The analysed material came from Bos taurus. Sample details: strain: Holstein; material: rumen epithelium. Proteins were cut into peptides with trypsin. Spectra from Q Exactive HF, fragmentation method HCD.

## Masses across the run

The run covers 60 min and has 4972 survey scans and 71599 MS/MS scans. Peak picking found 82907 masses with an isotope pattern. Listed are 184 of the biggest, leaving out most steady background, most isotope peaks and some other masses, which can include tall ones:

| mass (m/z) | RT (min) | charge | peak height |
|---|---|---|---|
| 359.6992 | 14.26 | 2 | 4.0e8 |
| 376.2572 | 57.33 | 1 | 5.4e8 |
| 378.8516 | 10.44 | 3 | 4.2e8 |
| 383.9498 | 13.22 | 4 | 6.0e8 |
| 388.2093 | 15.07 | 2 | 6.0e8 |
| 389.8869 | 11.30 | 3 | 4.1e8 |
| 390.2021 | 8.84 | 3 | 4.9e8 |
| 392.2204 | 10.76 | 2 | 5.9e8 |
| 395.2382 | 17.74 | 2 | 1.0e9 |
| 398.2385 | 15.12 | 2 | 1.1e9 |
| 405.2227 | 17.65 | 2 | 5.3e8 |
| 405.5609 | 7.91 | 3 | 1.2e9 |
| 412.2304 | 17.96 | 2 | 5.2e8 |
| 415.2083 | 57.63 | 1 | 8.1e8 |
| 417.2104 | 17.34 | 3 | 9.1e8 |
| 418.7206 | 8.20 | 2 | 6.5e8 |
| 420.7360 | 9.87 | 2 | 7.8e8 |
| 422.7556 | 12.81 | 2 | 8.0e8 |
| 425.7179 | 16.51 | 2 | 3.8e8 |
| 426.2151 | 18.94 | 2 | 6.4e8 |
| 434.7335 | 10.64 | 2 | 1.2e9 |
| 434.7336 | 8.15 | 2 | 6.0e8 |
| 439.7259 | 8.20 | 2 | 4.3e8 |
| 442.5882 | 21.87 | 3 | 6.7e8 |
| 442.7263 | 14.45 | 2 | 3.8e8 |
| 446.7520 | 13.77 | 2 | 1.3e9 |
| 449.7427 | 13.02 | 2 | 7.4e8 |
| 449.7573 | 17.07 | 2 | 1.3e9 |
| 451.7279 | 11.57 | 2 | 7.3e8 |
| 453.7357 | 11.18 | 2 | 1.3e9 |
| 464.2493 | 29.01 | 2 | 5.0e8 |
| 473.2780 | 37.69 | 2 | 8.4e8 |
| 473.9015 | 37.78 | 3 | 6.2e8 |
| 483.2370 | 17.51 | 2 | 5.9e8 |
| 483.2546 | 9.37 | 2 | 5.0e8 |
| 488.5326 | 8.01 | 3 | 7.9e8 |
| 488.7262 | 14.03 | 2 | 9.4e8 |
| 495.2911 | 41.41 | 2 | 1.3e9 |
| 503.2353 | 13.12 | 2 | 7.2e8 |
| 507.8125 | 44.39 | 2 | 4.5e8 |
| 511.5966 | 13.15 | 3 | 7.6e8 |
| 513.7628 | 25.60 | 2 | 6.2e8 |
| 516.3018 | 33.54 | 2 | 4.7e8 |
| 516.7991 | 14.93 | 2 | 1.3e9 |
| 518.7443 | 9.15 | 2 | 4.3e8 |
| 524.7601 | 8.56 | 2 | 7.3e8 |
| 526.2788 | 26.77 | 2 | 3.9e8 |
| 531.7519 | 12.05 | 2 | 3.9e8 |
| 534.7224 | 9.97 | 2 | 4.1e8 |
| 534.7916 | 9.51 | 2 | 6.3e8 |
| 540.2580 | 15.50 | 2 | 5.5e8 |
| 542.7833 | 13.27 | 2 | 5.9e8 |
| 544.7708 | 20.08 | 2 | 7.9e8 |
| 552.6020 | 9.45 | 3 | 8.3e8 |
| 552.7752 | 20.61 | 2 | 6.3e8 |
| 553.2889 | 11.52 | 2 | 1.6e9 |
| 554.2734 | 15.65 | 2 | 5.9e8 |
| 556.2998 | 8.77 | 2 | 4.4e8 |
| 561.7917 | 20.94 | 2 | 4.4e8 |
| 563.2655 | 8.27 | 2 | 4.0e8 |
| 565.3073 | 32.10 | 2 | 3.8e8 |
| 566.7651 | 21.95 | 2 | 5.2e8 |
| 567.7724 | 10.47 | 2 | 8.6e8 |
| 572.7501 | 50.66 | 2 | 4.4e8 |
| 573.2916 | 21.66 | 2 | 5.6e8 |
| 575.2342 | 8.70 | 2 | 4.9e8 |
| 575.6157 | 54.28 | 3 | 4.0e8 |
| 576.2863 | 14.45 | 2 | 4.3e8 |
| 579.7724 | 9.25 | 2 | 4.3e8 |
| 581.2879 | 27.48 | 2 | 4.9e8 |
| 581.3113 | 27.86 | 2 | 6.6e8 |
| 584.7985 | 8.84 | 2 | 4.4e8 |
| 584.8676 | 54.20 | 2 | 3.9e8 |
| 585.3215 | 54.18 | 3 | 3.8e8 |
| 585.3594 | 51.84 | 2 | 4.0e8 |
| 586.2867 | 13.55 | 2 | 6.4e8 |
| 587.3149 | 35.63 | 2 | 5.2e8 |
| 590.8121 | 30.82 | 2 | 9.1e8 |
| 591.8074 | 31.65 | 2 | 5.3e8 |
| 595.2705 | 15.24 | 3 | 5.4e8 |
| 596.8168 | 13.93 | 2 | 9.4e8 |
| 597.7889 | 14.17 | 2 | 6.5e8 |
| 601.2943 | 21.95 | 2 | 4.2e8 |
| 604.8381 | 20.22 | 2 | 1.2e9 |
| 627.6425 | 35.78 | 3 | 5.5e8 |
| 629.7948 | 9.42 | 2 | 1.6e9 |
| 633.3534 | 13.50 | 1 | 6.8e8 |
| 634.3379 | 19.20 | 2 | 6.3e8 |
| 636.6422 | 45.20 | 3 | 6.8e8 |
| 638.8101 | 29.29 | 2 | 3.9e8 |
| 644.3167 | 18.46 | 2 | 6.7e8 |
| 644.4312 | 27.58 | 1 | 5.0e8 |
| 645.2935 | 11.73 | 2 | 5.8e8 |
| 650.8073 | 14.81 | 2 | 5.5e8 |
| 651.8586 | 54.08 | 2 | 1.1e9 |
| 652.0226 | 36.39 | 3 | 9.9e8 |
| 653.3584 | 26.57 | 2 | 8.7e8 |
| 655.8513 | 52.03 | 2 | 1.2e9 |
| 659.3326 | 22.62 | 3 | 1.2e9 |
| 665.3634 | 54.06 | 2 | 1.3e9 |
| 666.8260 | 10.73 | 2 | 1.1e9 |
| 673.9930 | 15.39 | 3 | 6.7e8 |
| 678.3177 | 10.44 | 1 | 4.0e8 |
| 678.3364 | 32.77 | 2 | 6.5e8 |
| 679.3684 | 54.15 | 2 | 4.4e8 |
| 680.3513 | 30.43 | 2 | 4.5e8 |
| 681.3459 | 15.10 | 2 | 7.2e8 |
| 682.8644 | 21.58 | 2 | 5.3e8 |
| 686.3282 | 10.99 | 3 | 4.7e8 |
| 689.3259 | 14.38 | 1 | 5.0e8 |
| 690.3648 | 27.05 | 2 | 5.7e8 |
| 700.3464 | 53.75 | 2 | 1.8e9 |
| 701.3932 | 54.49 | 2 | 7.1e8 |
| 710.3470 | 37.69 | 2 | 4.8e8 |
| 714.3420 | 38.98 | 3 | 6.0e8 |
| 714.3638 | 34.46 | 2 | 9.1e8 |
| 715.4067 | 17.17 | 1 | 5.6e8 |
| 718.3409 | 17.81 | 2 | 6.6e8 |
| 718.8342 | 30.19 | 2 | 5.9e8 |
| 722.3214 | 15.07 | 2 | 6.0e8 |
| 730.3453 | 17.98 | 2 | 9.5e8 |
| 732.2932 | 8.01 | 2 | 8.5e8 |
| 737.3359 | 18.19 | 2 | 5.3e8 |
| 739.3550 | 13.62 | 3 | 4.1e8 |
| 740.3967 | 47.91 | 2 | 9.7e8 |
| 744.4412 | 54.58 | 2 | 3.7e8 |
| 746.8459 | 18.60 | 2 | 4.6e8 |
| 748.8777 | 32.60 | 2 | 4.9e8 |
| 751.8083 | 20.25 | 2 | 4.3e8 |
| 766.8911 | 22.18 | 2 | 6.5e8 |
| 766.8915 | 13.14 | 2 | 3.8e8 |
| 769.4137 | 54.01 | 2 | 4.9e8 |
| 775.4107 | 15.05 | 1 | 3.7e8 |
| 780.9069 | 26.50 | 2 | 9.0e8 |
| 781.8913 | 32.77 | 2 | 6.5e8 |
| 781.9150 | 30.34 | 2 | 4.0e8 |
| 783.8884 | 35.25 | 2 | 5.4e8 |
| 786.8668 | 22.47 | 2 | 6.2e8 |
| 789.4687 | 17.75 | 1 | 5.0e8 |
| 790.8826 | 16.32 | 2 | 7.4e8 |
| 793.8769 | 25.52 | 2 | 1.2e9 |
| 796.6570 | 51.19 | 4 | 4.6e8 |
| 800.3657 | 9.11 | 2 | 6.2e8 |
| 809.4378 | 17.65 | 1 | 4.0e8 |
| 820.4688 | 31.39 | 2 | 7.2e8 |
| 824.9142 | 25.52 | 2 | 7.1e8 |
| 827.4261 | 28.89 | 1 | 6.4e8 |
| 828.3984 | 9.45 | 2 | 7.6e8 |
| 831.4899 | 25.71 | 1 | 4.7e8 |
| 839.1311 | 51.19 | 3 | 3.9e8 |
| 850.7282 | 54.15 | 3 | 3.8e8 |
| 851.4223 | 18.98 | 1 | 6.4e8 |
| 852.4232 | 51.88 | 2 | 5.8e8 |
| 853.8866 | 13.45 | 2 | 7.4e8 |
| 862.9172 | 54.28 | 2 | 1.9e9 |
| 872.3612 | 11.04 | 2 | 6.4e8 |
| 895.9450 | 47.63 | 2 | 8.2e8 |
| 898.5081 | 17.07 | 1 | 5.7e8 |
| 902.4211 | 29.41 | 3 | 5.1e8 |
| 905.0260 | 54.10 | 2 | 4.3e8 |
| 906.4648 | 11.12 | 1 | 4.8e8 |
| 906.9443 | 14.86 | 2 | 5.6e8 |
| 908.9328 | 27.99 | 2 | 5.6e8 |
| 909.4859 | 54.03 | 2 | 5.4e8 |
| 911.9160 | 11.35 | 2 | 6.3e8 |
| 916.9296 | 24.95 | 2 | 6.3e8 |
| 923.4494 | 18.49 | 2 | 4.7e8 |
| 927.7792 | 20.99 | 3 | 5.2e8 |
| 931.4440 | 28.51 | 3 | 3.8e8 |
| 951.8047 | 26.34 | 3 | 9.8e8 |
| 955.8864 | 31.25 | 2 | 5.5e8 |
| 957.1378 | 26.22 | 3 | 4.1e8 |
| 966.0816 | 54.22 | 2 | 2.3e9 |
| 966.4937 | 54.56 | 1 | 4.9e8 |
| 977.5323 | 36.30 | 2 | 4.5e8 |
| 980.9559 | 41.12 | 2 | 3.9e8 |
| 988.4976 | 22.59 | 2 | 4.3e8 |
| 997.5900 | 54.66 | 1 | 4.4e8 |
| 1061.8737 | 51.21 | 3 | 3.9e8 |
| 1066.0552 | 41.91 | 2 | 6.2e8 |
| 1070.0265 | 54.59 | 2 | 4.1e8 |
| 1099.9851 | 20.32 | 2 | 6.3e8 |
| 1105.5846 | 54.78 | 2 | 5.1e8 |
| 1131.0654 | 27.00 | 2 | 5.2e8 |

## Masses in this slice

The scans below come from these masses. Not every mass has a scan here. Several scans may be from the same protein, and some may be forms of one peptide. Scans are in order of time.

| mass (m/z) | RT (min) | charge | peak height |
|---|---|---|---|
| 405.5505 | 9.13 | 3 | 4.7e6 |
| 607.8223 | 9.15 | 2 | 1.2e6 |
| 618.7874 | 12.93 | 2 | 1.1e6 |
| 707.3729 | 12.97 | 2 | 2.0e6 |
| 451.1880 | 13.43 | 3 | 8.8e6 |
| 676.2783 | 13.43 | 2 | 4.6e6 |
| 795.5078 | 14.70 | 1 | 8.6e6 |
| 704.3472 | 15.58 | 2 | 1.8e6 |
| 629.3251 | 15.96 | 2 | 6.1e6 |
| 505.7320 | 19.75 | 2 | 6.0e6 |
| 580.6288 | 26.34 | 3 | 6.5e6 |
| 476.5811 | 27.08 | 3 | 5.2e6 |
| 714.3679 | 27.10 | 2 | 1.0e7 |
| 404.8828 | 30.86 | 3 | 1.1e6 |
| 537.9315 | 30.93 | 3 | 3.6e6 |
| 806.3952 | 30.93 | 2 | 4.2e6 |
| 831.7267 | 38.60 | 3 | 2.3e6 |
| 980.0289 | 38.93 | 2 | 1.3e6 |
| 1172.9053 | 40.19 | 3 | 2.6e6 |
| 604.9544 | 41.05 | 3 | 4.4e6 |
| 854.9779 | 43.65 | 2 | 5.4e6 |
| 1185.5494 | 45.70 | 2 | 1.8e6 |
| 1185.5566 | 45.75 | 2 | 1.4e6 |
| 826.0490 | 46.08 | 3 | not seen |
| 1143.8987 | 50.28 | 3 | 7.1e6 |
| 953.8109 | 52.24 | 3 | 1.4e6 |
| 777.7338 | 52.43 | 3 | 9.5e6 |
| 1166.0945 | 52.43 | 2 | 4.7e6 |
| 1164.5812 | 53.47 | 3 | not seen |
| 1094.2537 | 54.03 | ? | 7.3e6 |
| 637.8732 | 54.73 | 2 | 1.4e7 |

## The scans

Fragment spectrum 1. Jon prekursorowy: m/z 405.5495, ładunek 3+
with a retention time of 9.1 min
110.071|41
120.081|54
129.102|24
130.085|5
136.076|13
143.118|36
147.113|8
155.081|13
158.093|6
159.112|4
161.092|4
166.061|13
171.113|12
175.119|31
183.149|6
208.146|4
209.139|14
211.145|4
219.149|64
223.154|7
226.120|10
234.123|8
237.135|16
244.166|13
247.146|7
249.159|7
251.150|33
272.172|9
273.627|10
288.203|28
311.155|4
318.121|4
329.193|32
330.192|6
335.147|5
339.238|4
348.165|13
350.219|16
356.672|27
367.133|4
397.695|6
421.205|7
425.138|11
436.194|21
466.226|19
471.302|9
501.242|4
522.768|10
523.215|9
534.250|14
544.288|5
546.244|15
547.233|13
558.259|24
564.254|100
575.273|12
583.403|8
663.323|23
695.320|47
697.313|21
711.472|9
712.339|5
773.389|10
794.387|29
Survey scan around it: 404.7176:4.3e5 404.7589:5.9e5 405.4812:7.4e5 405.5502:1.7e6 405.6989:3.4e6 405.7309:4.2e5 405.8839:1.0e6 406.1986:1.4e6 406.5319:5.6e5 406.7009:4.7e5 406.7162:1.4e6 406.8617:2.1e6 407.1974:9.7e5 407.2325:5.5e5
Candidate peptides:
1. AVLHVHGGN[+0.9840]GPR | high, 95%
Explained peaks: 695.320 = y7; 110.071 = immonium H; 143.118 = a2; 329.193 = y3; 175.119 = y1; 794.387 = y8; 558.259 = y6; 466.226 = y9²⁺; 350.219 = internal VLH; 348.165 = y7²⁺; 171.113 = b2; 522.768 = y10²⁺; 272.172 = y2; 397.695 = y8²⁺; 158.093 = y1-NH3; 501.242 = y5; 367.133 = internal HGGN[+0.9840]; 311.155 = y9³⁺

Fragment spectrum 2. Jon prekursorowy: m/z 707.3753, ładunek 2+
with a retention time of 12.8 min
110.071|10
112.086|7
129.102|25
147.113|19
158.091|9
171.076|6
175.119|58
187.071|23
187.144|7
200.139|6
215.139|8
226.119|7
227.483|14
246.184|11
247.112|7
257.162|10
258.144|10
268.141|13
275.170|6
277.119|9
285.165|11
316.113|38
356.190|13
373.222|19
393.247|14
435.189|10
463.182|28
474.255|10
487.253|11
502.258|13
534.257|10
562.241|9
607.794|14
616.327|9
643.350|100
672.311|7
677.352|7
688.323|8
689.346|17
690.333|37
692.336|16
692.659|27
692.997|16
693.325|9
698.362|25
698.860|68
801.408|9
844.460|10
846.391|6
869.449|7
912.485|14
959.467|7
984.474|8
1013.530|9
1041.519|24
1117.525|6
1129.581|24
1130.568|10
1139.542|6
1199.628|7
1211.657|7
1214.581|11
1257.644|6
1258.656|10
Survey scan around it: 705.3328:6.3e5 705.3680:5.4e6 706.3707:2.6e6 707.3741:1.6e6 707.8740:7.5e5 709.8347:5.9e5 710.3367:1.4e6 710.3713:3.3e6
Candidate peptides:
1. RAQVLGASEEPTR | moderate, 75%
2. RQAVLGASEEPTR | very low, 20%
Two adjacent residues could be the other way round.
Explained peaks (best match): 698.860 = p-NH3²⁺; 175.119 = y1; 698.362 = p-H2O²⁺; 1041.519 = b10; 373.222 = y3; 912.485 = b9; 356.190 = y3-NH3; 502.258 = y4; 1258.656 = y12 13C; 1013.530 = a10; 158.091 = y1-NH3; 112.086 = immonium R-NH3; 959.467 = y9; 846.391 = y8; 1257.644 = y12

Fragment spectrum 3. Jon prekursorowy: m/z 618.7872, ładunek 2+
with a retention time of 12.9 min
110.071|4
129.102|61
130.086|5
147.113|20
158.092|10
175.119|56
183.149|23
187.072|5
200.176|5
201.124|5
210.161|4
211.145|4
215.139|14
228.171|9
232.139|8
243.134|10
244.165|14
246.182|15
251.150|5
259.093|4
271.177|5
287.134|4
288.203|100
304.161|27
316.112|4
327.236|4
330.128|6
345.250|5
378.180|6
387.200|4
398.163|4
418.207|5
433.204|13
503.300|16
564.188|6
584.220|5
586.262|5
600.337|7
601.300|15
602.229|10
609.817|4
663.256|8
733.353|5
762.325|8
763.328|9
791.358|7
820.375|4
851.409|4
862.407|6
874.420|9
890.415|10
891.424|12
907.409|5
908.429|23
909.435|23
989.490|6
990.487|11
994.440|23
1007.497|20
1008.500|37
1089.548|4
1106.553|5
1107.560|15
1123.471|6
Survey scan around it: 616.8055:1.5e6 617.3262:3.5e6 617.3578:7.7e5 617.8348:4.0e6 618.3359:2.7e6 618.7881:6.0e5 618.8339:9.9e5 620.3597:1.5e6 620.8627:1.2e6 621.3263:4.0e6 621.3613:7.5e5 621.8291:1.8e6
Candidate peptides:
1. IESSSDSLAN[+0.9840]GR | high, 95%
Explained peaks: 175.119 = y1; 994.440 = y10; 601.300 = y6-NH3; 215.139 = a2; 158.092 = y1-NH3; 890.415 = b9; 243.134 = b2; 232.139 = y2; 1123.471 = y11; 907.409 = y9; 418.207 = y4; 733.353 = y7; 820.375 = y8

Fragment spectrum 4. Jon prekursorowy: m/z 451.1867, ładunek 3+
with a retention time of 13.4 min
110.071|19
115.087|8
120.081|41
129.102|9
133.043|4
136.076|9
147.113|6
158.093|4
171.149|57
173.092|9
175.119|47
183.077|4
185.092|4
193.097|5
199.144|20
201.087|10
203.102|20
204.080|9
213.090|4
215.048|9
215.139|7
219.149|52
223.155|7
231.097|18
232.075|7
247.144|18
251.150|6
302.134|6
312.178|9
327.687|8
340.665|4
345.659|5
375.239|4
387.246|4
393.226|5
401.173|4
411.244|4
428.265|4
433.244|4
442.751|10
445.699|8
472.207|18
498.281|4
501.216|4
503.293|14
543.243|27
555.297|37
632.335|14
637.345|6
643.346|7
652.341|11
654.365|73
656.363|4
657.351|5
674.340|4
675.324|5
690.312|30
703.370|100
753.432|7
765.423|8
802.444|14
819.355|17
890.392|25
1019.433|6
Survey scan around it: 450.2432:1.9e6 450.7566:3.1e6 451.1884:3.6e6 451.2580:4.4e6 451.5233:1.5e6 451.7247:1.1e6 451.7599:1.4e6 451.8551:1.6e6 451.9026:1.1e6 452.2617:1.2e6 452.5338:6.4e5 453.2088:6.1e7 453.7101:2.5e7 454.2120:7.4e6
Candidate peptides:
1. AC[+57.0215]TEAEFAC[+57.0215]HR | very high, 99%
Explained peaks: 175.119 = y1; 120.081 = immonium F; 690.312 = y5; 543.243 = y4; 890.392 = y7; 110.071 = immonium H; 472.207 = y3; 819.355 = y6; 312.178 = y2; 204.080 = a2; 445.699 = y7²⁺; 232.075 = b2; 1019.433 = y8; 302.134 = internal TEA; 345.659 = y5²⁺; 401.173 = y6-H2O²⁺; 133.043 = immonium C(cam); 501.216 = y8-H2O²⁺; 158.093 = y1-NH3
Likely also present: VVAEQLSR, charge 2, m/z 451.26; its peaks: 199.144 = b2; 503.293 = y4; 632.335 = y5; 703.370 = y6; 802.444 = y7

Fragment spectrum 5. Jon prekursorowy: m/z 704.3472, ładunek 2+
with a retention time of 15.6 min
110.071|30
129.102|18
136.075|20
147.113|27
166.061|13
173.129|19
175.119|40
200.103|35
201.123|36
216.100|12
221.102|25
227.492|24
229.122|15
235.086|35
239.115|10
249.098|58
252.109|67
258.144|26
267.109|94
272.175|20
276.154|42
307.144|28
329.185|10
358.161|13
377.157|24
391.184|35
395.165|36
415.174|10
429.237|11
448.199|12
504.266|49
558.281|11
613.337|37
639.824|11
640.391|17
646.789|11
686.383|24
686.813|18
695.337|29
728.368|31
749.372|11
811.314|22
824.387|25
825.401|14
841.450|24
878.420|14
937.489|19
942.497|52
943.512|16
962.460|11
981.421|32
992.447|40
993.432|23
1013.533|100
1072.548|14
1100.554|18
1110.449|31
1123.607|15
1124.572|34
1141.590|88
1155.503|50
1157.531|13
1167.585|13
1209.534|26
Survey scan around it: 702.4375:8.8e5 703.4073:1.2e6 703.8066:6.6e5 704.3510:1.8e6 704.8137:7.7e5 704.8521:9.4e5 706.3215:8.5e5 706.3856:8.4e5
Candidate peptides:
1. EHQATLDINNPR | very high, 99%
Explained peaks: 1013.533 = y9; 267.109 = b2; 1141.590 = y10; 249.098 = b2-H2O; 942.497 = y8; 175.119 = y1; 613.337 = y5; 395.165 = b3; 200.103 = internal QA; 1124.572 = y10-NH3; 728.368 = y6; 110.071 = immonium H; 695.337 = p-H2O²⁺; 377.157 = b3-H2O; 841.450 = y7; 272.175 = y2; 448.199 = b4-H2O; 639.824 = y11²⁺; 239.115 = a2

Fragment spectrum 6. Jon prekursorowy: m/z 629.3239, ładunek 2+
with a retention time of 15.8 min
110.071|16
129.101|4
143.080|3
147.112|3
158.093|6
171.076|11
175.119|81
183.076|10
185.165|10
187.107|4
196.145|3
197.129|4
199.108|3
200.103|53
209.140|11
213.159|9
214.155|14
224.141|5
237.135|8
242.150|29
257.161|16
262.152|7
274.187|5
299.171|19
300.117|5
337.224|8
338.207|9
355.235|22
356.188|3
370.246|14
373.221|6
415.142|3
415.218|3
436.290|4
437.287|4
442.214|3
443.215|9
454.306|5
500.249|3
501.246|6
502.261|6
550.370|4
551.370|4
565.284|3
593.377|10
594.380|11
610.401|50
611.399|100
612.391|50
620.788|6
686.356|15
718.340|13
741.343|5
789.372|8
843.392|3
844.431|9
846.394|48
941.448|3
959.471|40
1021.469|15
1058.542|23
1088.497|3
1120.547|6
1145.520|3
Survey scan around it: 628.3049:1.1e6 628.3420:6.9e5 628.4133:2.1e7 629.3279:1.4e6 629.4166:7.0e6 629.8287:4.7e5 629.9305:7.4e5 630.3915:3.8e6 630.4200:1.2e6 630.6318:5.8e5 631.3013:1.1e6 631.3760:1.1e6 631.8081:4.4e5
Candidate peptides:
1. AQVLGASEEPTR | very high, 99%
Explained peaks: 175.119 = y1; 200.103 = b2; 846.394 = y8; 959.471 = y9; 242.150 = internal LGA; 1058.542 = y10; 299.171 = b3; 718.340 = y6; 183.076 = b2-NH3; 789.372 = y7; 502.261 = y4; 158.093 = y1-NH3; 373.221 = y3; 356.188 = y3-NH3

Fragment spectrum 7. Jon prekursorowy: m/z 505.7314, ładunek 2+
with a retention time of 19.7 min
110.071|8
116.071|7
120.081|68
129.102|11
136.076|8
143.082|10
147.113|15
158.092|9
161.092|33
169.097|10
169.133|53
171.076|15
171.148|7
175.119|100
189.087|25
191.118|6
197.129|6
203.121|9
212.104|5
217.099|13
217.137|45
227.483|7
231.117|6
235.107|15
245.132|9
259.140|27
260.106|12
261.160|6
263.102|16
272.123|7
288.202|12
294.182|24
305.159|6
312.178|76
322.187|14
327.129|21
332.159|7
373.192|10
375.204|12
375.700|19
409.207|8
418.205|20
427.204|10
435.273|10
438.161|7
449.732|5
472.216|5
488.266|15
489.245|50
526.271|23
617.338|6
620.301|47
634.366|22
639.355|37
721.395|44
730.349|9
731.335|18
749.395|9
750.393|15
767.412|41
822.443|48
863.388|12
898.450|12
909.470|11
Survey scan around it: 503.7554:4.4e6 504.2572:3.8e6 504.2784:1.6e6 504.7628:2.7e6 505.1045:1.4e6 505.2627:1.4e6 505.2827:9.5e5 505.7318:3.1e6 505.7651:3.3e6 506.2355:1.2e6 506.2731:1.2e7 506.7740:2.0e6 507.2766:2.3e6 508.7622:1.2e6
Candidate peptides:
1. FDQPNDFK | very high, 99%
Explained peaks: 120.081 = immonium F; 620.301 = y5; 294.182 = y2; 731.335 = y6-NH3; 263.102 = b2; 235.107 = a2; 147.113 = y1; 863.388 = y7; 129.102 = y1-H2O; 730.349 = y6-H2O; 409.207 = y3

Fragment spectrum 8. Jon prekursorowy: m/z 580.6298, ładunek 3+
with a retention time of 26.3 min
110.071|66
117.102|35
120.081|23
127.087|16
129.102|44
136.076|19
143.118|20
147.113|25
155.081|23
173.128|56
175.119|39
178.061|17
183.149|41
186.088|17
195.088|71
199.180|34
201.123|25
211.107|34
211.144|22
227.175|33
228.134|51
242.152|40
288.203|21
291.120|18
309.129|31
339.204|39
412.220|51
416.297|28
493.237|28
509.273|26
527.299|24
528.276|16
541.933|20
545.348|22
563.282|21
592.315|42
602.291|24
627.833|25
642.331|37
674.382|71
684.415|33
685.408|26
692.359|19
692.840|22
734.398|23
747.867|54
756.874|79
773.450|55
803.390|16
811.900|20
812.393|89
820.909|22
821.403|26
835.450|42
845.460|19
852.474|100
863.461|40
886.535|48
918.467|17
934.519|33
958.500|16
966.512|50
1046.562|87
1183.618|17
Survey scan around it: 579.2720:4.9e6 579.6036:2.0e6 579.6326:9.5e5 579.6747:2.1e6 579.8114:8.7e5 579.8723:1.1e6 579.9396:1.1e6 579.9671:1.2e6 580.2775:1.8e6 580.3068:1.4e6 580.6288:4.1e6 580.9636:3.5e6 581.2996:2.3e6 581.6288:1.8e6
Candidate peptides:
1. VQEEAHC[+57.0215]LVEELRK | very high, 99%
Explained peaks: 812.393 = y13-NH3²⁺; 1046.562 = y8; 756.874 = y12²⁺; 674.382 = y5; 110.071 = immonium H; 773.450 = y6; 747.867 = y12-H2O²⁺; 228.134 = b2; 886.535 = y7; 129.102 = y1-H2O; 592.315 = y9²⁺; 211.107 = b2-NH3; 416.297 = y3; 147.113 = y1; 627.833 = y10²⁺; 820.909 = y13²⁺; 811.900 = y13-H2O²⁺; 692.359 = y11²⁺; 1183.618 = y9; 528.276 = internal EELR

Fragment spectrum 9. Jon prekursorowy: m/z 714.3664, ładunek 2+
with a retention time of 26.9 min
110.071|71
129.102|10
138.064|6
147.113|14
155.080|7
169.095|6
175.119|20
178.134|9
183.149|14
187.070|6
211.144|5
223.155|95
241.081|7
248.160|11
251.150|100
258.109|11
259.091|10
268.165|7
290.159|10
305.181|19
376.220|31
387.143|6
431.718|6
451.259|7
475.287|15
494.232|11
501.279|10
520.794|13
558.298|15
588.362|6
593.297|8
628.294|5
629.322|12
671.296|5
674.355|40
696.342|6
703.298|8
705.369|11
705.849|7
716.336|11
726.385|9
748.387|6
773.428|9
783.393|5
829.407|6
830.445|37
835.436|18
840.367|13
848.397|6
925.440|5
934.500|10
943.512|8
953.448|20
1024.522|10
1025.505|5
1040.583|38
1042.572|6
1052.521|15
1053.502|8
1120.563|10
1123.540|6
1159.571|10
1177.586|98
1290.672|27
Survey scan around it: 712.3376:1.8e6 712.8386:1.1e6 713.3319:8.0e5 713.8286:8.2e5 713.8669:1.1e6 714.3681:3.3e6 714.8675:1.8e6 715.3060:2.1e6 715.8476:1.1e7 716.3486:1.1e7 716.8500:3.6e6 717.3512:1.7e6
Candidate peptides:
1. HLGGEVSC[+57.0215]LVAGTK | very high, 99%
Explained peaks: 251.150 = b2; 1177.586 = y12; 223.155 = a2; 110.071 = immonium H; 376.220 = y4; 1290.672 = y13; 953.448 = b9; 305.181 = y3; 835.436 = y8; 1052.521 = b10; 475.287 = y5; 147.113 = y1; 840.367 = b8; 705.369 = p-H2O²⁺; 248.160 = y2; 494.232 = b5; 934.500 = y9; 1024.522 = a10; 290.159 = b3-H2O; 1159.571 = y12-H2O; 1120.563 = y11; 129.102 = y1-H2O; 593.297 = b6; 705.849 = p-NH3²⁺; 187.070 = internal GE

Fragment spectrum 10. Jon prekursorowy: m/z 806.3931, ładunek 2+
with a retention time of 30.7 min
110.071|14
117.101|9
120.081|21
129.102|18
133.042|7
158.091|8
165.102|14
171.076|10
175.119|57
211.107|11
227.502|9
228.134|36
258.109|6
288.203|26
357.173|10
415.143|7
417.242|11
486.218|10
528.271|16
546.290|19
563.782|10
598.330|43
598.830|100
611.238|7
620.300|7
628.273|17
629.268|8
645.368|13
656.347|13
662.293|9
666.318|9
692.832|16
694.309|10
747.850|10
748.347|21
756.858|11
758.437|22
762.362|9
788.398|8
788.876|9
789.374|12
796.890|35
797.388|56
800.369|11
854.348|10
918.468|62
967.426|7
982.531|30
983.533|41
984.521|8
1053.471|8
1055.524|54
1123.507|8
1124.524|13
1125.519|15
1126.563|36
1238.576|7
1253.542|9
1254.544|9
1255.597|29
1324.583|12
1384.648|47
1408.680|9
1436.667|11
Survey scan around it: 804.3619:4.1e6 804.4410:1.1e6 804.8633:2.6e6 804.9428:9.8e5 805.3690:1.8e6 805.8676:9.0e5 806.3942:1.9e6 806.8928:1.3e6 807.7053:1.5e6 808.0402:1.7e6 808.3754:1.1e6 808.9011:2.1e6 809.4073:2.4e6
Relative to scan 8, this peptide measures about 128.10 Da lighter. The peaks in common include scan 8's b2. Shifted by that mass: that scan's y3 to 288.203 (y2 here), y5 to 546.290 (y4 here), y7 to 758.437 (y6 here), y8 to 918.468 (y7 here), y9 to 1055.524 (y8 here).
Candidate peptides:
1. VQEEAHC[+57.0215]LVEELR | very high, 99%
Explained peaks: 918.468 = y7; 175.119 = y1; 797.388 = p-H2O²⁺; 1055.524 = y8; 1384.648 = y11; 1126.563 = y9; 228.134 = b2; 1255.597 = y10; 288.203 = y2; 758.437 = y6; 748.347 = y12-NH3²⁺; 546.290 = y4; 528.271 = y8²⁺; 692.832 = y11²⁺; 110.071 = immonium H; 1324.583 = b11; 417.242 = y3; 756.858 = y12²⁺; 211.107 = b2-NH3; 486.218 = b4; 694.309 = b6; 747.850 = y12-H2O²⁺; 563.782 = y9²⁺; 357.173 = b3; 854.348 = b7; 666.318 = a6; 158.091 = y1-NH3; 133.042 = immonium C(cam); 1238.576 = y10-NH3; 967.426 = b8; 258.109 = internal QE

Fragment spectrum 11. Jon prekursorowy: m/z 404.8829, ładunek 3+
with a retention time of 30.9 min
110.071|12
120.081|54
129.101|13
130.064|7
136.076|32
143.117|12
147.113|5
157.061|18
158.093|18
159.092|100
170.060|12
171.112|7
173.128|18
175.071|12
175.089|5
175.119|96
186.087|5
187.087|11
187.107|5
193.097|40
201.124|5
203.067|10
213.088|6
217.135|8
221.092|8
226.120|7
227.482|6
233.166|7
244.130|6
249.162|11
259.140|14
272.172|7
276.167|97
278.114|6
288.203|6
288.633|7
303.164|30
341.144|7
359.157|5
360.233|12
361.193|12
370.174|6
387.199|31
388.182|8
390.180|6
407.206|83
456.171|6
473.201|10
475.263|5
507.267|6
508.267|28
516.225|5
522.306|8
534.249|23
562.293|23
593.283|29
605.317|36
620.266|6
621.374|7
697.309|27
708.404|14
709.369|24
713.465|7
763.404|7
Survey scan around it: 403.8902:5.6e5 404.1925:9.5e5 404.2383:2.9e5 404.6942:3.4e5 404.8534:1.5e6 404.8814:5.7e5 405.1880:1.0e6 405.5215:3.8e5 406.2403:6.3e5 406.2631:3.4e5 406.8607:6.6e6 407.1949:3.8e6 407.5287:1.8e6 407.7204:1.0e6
Candidate peptides:
1. GYGIIFSN[+0.9840]GKR | very high, 99%
Explained peaks: 175.119 = y1; 120.081 = immonium F; 193.097 = a2; 136.076 = immonium Y; 709.369 = y6; 562.293 = y5; 158.093 = y1-NH3; 360.233 = y3; 221.092 = b2; 388.182 = internal SN[+0.9840]GK; 278.114 = b3; 475.263 = y4

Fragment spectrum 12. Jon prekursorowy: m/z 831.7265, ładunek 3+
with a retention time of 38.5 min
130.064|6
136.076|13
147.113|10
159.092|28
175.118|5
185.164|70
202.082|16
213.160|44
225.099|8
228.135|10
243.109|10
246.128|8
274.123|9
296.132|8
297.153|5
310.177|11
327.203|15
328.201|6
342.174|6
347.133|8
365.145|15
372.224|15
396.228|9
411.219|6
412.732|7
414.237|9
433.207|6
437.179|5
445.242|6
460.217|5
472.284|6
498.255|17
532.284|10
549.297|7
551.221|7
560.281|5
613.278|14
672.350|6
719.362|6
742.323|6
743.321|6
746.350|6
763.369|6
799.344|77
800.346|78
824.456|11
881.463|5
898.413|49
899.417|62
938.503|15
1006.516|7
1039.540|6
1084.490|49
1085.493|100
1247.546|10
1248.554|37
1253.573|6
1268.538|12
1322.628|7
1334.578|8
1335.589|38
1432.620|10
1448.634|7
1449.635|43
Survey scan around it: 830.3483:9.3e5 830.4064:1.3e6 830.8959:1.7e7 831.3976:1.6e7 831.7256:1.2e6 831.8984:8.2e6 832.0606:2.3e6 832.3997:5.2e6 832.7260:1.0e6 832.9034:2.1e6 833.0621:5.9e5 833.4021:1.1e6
Candidate peptides:
1. C[+57.0215]SATGHPMPSLEWTGGPGGQLPQK | high, 90%
Explained peaks: 159.092 = immonium W; 938.503 = y10; 372.224 = y3; 1268.538 = b12; 824.456 = y8; 147.113 = y1; 412.732 = y8²⁺; 1039.540 = y11
Likely also present: VLNSYWVGEDSTYK, charge 2, m/z 830.90; its peaks: 213.160 = b2; 310.177 = y2; 327.203 = b3; 411.219 = y3; 498.255 = y4; 613.278 = y5; 742.323 = y6; 799.344 = y7; 898.413 = y8; 1084.490 = y9; 1334.578 = y11; 1448.634 = y12

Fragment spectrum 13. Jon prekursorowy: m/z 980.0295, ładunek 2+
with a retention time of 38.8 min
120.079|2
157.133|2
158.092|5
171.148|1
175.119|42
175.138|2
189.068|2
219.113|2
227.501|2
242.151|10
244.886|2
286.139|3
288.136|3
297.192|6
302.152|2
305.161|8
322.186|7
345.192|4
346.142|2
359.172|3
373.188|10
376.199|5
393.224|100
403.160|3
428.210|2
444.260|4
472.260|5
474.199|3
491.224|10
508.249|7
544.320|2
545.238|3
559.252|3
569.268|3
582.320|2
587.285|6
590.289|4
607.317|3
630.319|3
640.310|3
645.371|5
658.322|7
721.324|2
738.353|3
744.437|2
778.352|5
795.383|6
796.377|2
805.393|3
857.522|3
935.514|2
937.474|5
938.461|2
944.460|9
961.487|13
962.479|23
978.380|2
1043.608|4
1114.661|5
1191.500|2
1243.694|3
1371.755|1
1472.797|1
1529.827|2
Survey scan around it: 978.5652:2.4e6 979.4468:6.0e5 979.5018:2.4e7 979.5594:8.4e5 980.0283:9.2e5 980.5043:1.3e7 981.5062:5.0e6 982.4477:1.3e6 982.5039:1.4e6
Candidate peptides:
1. VVSGSGTQEASVLVTIQQR | very high, 99%
Explained peaks: 175.119 = y1; 1114.661 = y10; 158.092 = y1-NH3; 645.371 = y5; 1043.608 = y9; 1243.694 = y11; 857.522 = y7; 744.437 = y6; 544.320 = y4; 1529.827 = y14; 1472.797 = y13; 1371.755 = y12; 171.148 = a2

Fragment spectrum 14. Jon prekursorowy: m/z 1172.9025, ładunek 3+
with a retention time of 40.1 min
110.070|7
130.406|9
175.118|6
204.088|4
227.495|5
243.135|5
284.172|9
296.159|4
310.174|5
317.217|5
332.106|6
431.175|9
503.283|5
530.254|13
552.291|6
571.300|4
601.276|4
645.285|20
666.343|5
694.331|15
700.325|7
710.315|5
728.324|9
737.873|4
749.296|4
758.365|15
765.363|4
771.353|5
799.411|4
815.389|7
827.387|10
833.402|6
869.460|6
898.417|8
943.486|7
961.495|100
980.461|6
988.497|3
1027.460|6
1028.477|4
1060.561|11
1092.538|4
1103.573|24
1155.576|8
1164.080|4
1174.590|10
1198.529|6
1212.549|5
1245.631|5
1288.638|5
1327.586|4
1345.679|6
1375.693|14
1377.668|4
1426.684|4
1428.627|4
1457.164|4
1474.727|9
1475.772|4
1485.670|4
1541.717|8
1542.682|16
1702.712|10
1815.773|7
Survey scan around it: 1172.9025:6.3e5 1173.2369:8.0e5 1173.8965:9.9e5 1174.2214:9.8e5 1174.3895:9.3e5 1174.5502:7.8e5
Candidate peptides:
1. IESSSSHVAEGQTLDLN[+0.9840]C[+57.0215]LVSGQPHAQVTWHK | low, 50%
2. IESSSSHVAEGQTLDLNC[+57.0215]LVSGQPHAQVTWHK selected as M+1 | very low, 35%
The extra dalton could be deamidation or an isotope peak.
Explained peaks (best match): 1103.573 = y9; 1375.693 = y12; 827.387 = b8; 284.172 = y2; 728.324 = b7; 1474.727 = y13; 898.417 = b9; 1541.717 = b15; 110.070 = immonium H; 700.325 = a7; 1027.460 = b10; 1345.679 = y24²⁺; 552.291 = y9²⁺; 869.460 = y7; 243.135 = b2; 1212.549 = b12; 771.353 = b15²⁺; 1288.638 = y11; 1245.631 = y22²⁺; 710.315 = b7-H2O; 1426.684 = b14; 571.300 = y4; 737.873 = y13²⁺; 988.497 = y17²⁺

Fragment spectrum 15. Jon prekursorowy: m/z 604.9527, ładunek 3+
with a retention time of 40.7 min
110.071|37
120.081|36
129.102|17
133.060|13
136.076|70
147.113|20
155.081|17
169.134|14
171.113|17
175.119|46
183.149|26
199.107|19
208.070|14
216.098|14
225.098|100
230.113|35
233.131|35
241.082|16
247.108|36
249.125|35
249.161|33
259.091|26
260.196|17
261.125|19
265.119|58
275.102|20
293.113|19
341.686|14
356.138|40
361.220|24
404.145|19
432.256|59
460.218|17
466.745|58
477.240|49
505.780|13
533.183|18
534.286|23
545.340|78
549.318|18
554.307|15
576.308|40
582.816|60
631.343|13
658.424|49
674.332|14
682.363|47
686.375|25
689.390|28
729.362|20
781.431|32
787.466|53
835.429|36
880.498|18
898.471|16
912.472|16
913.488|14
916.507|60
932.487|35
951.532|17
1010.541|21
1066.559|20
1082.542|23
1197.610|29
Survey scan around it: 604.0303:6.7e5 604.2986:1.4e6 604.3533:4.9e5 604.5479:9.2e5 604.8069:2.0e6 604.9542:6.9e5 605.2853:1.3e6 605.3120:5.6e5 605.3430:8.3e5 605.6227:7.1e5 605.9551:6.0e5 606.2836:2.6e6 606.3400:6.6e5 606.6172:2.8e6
Candidate peptides:
1. SHMPYMDAVVHEIQR | very high, 99%
Explained peaks: 225.098 = b2; 136.076 = immonium Y; 682.363 = y5; 175.119 = y1; 356.138 = b3; 110.071 = immonium H; 781.431 = y6; 1197.610 = y10; 1066.559 = y9; 729.362 = y12²⁺; 880.498 = y7; 951.532 = y8; 341.686 = y5²⁺
Likely also present: EYEELLASVR, charge 2, m/z 604.81; its peaks: 293.113 = b2; 361.220 = y3; 432.256 = y4; 545.340 = y5; 658.424 = y6; 787.466 = y7; 916.507 = y8

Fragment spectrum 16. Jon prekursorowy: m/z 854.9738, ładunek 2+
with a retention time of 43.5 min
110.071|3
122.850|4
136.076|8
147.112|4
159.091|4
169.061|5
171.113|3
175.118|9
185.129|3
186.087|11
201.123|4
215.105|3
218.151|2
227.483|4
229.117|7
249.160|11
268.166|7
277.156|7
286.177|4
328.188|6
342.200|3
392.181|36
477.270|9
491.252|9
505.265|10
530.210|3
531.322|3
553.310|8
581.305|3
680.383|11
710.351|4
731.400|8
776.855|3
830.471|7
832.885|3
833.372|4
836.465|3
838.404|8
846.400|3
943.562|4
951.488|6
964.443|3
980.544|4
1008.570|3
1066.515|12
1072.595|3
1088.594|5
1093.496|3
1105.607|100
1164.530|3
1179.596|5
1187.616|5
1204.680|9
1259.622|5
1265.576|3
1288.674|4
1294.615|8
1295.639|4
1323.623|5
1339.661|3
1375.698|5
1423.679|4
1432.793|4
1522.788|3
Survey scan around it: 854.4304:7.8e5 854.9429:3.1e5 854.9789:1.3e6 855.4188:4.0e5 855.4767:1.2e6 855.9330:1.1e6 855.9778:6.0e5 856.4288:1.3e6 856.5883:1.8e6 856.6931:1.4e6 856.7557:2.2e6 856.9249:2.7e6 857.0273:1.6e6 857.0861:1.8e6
Candidate peptides:
1. YIDLVPTNLPHAVTR | very high, 99%
Explained peaks: 1105.607 = y10; 392.181 = b3; 680.383 = y6; 249.160 = a2; 505.265 = b4; 1204.680 = y11; 477.270 = a4; 175.118 = y1; 553.310 = y10²⁺; 136.076 = immonium Y; 229.117 = internal ID; 277.156 = b2; 328.188 = internal DLV; 1088.594 = y10-NH3; 1432.793 = y13; 201.123 = internal VT; 110.071 = immonium H; 342.200 = internal IDL; 1008.570 = y9; 171.113 = internal AV
Likely also present: GQFSTDELVAEVEKR, charge 2, m/z 854.43; its peaks: 186.087 = b2; 531.322 = y4; 731.400 = y6; 830.471 = y7; 943.562 = y8; 1072.595 = y9; 1288.674 = y11; 1375.698 = y12

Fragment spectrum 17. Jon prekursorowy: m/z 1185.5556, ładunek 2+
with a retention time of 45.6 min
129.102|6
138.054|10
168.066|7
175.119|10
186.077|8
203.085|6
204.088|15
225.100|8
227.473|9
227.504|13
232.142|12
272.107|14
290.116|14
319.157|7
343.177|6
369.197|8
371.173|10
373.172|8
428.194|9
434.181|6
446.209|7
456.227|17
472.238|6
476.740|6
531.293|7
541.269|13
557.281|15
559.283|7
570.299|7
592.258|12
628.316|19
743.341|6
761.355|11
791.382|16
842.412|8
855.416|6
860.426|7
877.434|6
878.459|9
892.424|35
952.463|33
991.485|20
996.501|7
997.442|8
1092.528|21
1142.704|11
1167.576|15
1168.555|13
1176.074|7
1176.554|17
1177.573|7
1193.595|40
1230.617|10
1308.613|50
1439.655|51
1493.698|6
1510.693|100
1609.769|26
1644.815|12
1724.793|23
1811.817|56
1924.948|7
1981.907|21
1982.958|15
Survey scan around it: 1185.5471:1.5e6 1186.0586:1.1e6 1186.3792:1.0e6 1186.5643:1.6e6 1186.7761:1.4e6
Candidate peptides:
1. MASVGLSDVAMDTTVTYATSHGR | very high, 99%
Explained peaks: 1510.693 = y14; 1811.817 = y17; 1439.655 = y13; 1308.613 = y12; 1193.595 = y11; 892.424 = y8; 1609.769 = y15; 1724.793 = y16; 1092.528 = y10; 1981.907 = y19; 991.485 = y9; 628.316 = y6; 456.227 = y4; 1176.554 = p-H2O²⁺; 791.382 = y7; 557.281 = y5; 272.107 = b3-H2O; 290.116 = b3; 232.142 = y2; 761.355 = b8; 371.173 = b4-H2O; 175.119 = y1; 428.194 = b5-H2O; 369.197 = y3; 373.172 = internal GLSD; 842.412 = b9-H2O; 225.100 = internal SH; 860.426 = b9; 446.209 = b5; 531.293 = a6; 559.283 = b6; 1493.698 = y14-NH3; 203.085 = b2; 743.341 = b8-H2O

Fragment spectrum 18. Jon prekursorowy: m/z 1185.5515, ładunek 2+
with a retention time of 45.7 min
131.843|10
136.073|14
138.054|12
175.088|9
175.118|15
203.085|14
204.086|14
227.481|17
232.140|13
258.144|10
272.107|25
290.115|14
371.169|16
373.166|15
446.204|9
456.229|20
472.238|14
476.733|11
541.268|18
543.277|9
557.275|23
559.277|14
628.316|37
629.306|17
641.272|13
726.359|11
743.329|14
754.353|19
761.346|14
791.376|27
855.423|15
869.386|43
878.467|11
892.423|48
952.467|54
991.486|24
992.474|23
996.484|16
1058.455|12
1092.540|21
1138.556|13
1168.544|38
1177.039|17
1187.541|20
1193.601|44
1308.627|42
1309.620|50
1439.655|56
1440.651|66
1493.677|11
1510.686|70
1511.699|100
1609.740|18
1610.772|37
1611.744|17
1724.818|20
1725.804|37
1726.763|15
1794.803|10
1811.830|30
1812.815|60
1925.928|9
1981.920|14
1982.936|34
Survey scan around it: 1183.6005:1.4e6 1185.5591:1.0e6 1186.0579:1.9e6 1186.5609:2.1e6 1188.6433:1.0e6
Same precursor as scan 17 and at about the same time. Recurring here: that scan's y10, y11, y12, y13, y14, y15, y17 and y19.
Candidate peptides:
1. MASVGLSDVAMDTTVTYATSHGR | very high, 99%
Explained peaks: 1511.699 = y14 13C; 1510.686 = y14; 1440.651 = y13 13C; 1439.655 = y13; 1309.620 = y12 13C; 892.423 = y8; 1193.601 = y11; 1308.627 = y12; 628.316 = y6; 1811.830 = y17; 791.376 = y7; 272.107 = b3-H2O; 991.486 = y9; 557.275 = y5; 1092.540 = y10; 456.229 = y4; 1609.740 = y15; 1177.039 = p-NH3²⁺; 371.169 = b4-H2O; 175.118 = y1; 743.329 = b8-H2O; 290.115 = b3; 136.073 = immonium Y; 203.085 = b2; 761.346 = b8; 1981.920 = y19; 232.140 = y2; 1493.677 = y14-NH3; 258.144 = internal ASV; 1794.803 = y17-NH3; 175.088 = a2; 446.204 = b5

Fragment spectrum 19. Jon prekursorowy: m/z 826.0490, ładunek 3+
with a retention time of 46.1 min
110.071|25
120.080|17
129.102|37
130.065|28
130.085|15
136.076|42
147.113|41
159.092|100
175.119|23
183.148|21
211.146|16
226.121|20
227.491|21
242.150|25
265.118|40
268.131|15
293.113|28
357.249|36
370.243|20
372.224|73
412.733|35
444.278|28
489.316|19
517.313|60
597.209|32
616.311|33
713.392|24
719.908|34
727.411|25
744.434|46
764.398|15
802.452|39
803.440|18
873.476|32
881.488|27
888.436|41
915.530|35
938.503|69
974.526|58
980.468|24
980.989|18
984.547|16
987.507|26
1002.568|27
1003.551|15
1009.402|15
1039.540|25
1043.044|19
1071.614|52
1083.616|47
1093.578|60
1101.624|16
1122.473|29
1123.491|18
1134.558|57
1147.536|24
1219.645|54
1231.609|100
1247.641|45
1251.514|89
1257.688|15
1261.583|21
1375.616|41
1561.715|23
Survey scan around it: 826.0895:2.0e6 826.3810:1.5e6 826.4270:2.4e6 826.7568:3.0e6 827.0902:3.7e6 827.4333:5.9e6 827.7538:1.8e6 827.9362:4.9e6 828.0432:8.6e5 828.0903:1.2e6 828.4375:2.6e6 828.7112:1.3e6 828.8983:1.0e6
Candidate peptides:
1. C[+39.9949]SATGHPMPSLEWTGGPGGQLPQK | very low, 35%
Explained peaks: 159.092 = immonium W; 1251.514 = b12; 372.224 = y3; 938.503 = y10; 147.113 = y1; 129.102 = y1-H2O; 412.733 = y8²⁺; 597.209 = b6; 1122.473 = b11; 881.488 = y9; 727.411 = y7; 110.071 = immonium H; 130.085 = y1-NH3

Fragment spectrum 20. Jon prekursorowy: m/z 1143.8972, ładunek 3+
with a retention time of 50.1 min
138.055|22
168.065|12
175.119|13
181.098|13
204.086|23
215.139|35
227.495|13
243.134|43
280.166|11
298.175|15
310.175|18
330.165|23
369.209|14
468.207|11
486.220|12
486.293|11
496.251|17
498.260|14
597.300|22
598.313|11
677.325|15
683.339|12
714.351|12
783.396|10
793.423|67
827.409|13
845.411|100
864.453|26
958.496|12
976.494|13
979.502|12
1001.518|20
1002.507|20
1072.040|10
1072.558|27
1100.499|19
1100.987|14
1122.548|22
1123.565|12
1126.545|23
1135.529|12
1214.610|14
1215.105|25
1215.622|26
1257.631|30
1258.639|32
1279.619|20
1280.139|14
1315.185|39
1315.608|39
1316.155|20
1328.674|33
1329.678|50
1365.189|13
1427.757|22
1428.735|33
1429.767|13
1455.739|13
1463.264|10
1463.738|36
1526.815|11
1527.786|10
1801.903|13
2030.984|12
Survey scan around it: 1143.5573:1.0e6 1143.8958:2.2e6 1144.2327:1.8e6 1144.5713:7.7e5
Candidate peptides:
1. IESSSPTVAEGQTLDLN[+0.9840]C[+57.0215]VVAGQAHAPVTWYK | high, 90%
Explained peaks: 793.423 = y6; 1329.678 = y12 13C; 243.134 = b2; 1463.738 = y27²⁺; 215.139 = a2; 1328.674 = y12; 1258.639 = y11 13C; 1257.631 = y11; 1072.558 = y9; 864.453 = y7; 1215.105 = y22²⁺; 330.165 = b3; 1427.757 = y13; 1122.548 = y20²⁺; 597.300 = y4; 1001.518 = y8; 1279.619 = y23²⁺; 310.175 = y2; 496.251 = y3; 298.175 = internal PTV; 1801.903 = y16; 486.220 = b5-H2O; 280.166 = internal PTV-H2O; 1526.815 = y14; 1072.040 = y19²⁺; 783.396 = b8-H2O

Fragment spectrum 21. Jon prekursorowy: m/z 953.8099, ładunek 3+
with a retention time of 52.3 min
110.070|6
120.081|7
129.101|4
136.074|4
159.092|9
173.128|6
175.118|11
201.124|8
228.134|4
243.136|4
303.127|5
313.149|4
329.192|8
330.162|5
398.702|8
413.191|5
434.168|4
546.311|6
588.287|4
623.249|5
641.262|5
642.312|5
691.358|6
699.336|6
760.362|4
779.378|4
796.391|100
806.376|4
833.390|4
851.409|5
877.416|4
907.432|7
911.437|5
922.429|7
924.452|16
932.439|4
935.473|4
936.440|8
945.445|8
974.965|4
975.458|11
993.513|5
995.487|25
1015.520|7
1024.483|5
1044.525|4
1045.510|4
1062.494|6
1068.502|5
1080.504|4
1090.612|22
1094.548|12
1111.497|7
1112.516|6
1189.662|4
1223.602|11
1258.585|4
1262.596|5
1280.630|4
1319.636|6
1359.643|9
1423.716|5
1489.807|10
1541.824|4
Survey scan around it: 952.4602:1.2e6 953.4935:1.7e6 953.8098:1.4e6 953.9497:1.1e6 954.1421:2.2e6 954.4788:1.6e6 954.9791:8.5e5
Candidate peptides:
1. ATFSSM[+15.9949]PLAASISGVSLEVAQPGPSEGPR | very high, 99%
Explained peaks: 796.391 = y8; 995.487 = y10; 924.452 = y9; 1094.548 = y11; 1223.602 = y12; 175.118 = y1; 975.458 = b10-H2O; 398.702 = y8²⁺; 201.124 = internal SI; 329.192 = y3; 120.081 = immonium F; 922.429 = b9; 907.432 = y9-NH3; 1319.636 = b14-H2O; 699.336 = y7; 1062.494 = b11-H2O; 173.128 = internal SI-CO; 1423.716 = y14; 641.262 = b6; 623.249 = b6-H2O; 1262.596 = b13-H2O; 642.312 = y6; 851.409 = b8; 313.149 = y6-NH3²⁺; 833.390 = b8-H2O; 1280.630 = b13; 1080.504 = b11; 779.378 = y8-NH3; 243.136 = internal LE

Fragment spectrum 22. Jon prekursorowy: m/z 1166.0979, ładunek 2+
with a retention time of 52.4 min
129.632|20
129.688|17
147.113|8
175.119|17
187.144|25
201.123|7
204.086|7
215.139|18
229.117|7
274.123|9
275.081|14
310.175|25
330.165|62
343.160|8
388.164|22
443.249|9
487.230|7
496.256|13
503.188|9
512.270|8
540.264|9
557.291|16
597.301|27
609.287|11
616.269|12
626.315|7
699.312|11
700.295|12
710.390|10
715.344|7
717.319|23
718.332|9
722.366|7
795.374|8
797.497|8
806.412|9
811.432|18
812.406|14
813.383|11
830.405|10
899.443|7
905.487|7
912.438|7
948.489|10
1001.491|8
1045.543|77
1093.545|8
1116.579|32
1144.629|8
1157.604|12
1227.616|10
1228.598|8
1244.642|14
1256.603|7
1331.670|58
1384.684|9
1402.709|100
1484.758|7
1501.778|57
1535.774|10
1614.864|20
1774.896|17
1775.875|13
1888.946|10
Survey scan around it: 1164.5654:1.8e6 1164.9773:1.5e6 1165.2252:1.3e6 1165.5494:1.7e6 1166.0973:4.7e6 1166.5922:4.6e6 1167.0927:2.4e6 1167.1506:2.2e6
Candidate peptides:
1. TLDLNC[+57.0215]LVASQAPHTITWYK | very high, 99%
Explained peaks: 1402.709 = y12; 1045.543 = y8; 330.165 = b3; 1331.670 = y11; 1501.778 = y13; 1116.579 = y9; 597.301 = y4; 310.175 = y2; 187.144 = a2; 717.319 = b6; 388.164 = internal LNC[+57.0215]; 1614.864 = y14; 215.139 = b2; 811.432 = y6; 1774.896 = y15; 557.291 = b5; 275.081 = internal NC[+57.0215]; 1244.642 = y10; 496.256 = y3; 700.295 = b6-NH3; 813.383 = b7-NH3; 699.312 = b6-H2O; 710.390 = y5; 1888.946 = y16; 948.489 = y7; 1227.616 = y10-NH3; 830.405 = b7; 540.264 = b5-NH3; 503.188 = internal DLNC[+57.0215]; 274.123 = internal C[+57.0215]L; 443.249 = b4; 147.113 = y1; 343.160 = internal DLN; 201.123 = internal LD-CO; 229.117 = internal LD; 487.230 = internal NC[+57.0215]LV; 1484.758 = y13-NH3

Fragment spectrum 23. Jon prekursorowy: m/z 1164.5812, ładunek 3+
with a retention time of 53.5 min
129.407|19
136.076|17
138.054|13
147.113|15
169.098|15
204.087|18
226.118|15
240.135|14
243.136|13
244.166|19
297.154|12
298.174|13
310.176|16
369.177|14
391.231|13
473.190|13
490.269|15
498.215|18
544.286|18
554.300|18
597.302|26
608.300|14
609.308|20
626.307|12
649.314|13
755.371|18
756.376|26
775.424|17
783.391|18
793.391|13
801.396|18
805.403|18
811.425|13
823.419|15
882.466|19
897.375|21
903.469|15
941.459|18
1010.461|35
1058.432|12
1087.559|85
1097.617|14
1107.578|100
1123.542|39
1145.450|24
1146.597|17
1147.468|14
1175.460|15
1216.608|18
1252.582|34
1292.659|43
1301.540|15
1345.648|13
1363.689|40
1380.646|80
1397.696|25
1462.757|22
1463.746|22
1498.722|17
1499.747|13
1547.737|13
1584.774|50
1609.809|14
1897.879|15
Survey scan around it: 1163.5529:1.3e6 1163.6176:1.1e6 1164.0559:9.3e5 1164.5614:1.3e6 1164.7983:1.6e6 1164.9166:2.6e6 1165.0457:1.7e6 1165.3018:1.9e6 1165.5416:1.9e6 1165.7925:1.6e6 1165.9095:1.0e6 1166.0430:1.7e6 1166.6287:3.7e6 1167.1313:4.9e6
Candidate peptides:
1. IESSSPTVVEGQTLDLNC[+57.0215]VVAGQPQATITWYK | high, 90%
Explained peaks: 1107.578 = y9; 1292.659 = y11; 1363.689 = y12; 597.302 = y4; 1462.757 = y13; 609.308 = y10-H2O²⁺; 882.466 = y7; 554.300 = y9²⁺; 801.396 = b8; 783.391 = b8-H2O; 136.076 = immonium Y; 310.176 = y2; 147.113 = y1; 811.425 = y6; 298.174 = internal PTV; 243.136 = b2; 297.154 = internal PQA

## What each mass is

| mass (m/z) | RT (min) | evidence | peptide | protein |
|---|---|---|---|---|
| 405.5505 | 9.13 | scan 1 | AVLHVHGGN[+0.9840]GPR | HSPG2 |
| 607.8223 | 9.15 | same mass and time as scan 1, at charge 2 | AVLHVHGGN[+0.9840]GPR | HSPG2 |
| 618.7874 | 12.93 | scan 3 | IESSSDSLAN[+0.9840]GR | HSPG2 |
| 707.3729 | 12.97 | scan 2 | RAQVLGASEEPTR (uncertain) | HSPG2, if the peptide is right |
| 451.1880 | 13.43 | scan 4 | AC[+57.0215]TEAEFAC[+57.0215]HR | HSPG2 |
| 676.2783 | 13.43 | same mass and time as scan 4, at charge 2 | AC[+57.0215]TEAEFAC[+57.0215]HR | HSPG2 |
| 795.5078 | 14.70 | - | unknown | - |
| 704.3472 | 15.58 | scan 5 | EHQATLDINNPR | CYP2C90 |
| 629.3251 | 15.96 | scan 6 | AQVLGASEEPTR | HSPG2 |
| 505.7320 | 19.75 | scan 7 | FDQPNDFK | HSPG2 |
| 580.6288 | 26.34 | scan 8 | VQEEAHC[+57.0215]LVEELRK | CYP2C90 |
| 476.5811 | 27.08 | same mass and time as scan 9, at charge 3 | HLGGEVSC[+57.0215]LVAGTK | ETFA |
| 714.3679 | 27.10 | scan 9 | HLGGEVSC[+57.0215]LVAGTK | ETFA |
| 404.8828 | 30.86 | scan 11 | GYGIIFSN[+0.9840]GKR | CYP2C90 |
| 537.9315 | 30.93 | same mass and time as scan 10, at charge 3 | VQEEAHC[+57.0215]LVEELR | CYP2C90 |
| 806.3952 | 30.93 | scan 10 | VQEEAHC[+57.0215]LVEELR | CYP2C90 |
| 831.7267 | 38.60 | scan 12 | C[+57.0215]SATGHPMPSLEWTGGPGGQLPQK | HSPG2 |
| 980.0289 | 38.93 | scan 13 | VVSGSGTQEASVLVTIQQR | HSPG2 |
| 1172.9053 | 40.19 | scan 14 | IESSSSHVAEGQTLDLN[+0.9840]C[+57.0215]LVSGQPHAQVTWHK (uncertain) | HSPG2 |
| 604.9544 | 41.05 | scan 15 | SHMPYMDAVVHEIQR | CYP2C90 |
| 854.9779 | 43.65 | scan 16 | YIDLVPTNLPHAVTR | CYP2C90 |
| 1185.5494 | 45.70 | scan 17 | MASVGLSDVAMDTTVTYATSHGR | HSPG2 |
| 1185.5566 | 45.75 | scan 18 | MASVGLSDVAMDTTVTYATSHGR | HSPG2 |
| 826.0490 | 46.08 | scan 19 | C[+39.9949]SATGHPMPSLEWTGGPGGQLPQK (only a guess) | HSPG2, if the peptide is right |
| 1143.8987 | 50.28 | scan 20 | IESSSPTVAEGQTLDLN[+0.9840]C[+57.0215]VVAGQAHAPVTWYK | HSPG2 |
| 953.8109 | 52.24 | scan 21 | ATFSSM[+15.9949]PLAASISGVSLEVAQPGPSEGPR | HSPG2 |
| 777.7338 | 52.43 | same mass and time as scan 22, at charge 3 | TLDLNC[+57.0215]LVASQAPHTITWYK | HSPG2 |
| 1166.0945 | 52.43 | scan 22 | TLDLNC[+57.0215]LVASQAPHTITWYK | HSPG2 |
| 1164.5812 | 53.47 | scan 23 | IESSSPTVVEGQTLDLNC[+57.0215]VVAGQPQATITWYK | HSPG2 |
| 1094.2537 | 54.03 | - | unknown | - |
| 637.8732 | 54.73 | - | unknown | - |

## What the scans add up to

- Scans 1, 3, 4, 6, 7, 12, 13, 14, 17, 18, 20, 21, 22 and 23: 13 peptides of Basement membrane-specific heparan sulfate proteoglycan core protein (HSPG2, A0AAA9TDR0). These scans cover residues 199-209, 545-552, 703-725, 942-953, 1497-1525, 1889-1912, 1948-1959, 2260-2291, 2452-2483, 2516-2534, 2549-2580 and 2645-2676 of its 4401 residues. Scans 2 and 19 may belong here too.
- Scans 5, 8, 10, 11, 15 and 16: 6 peptides of unspecific monooxygenase (CYP2C90, A0AAA9TR99). These scans cover residues 109-119, 145-158, 250-261 and 356-385 of its 503 residues.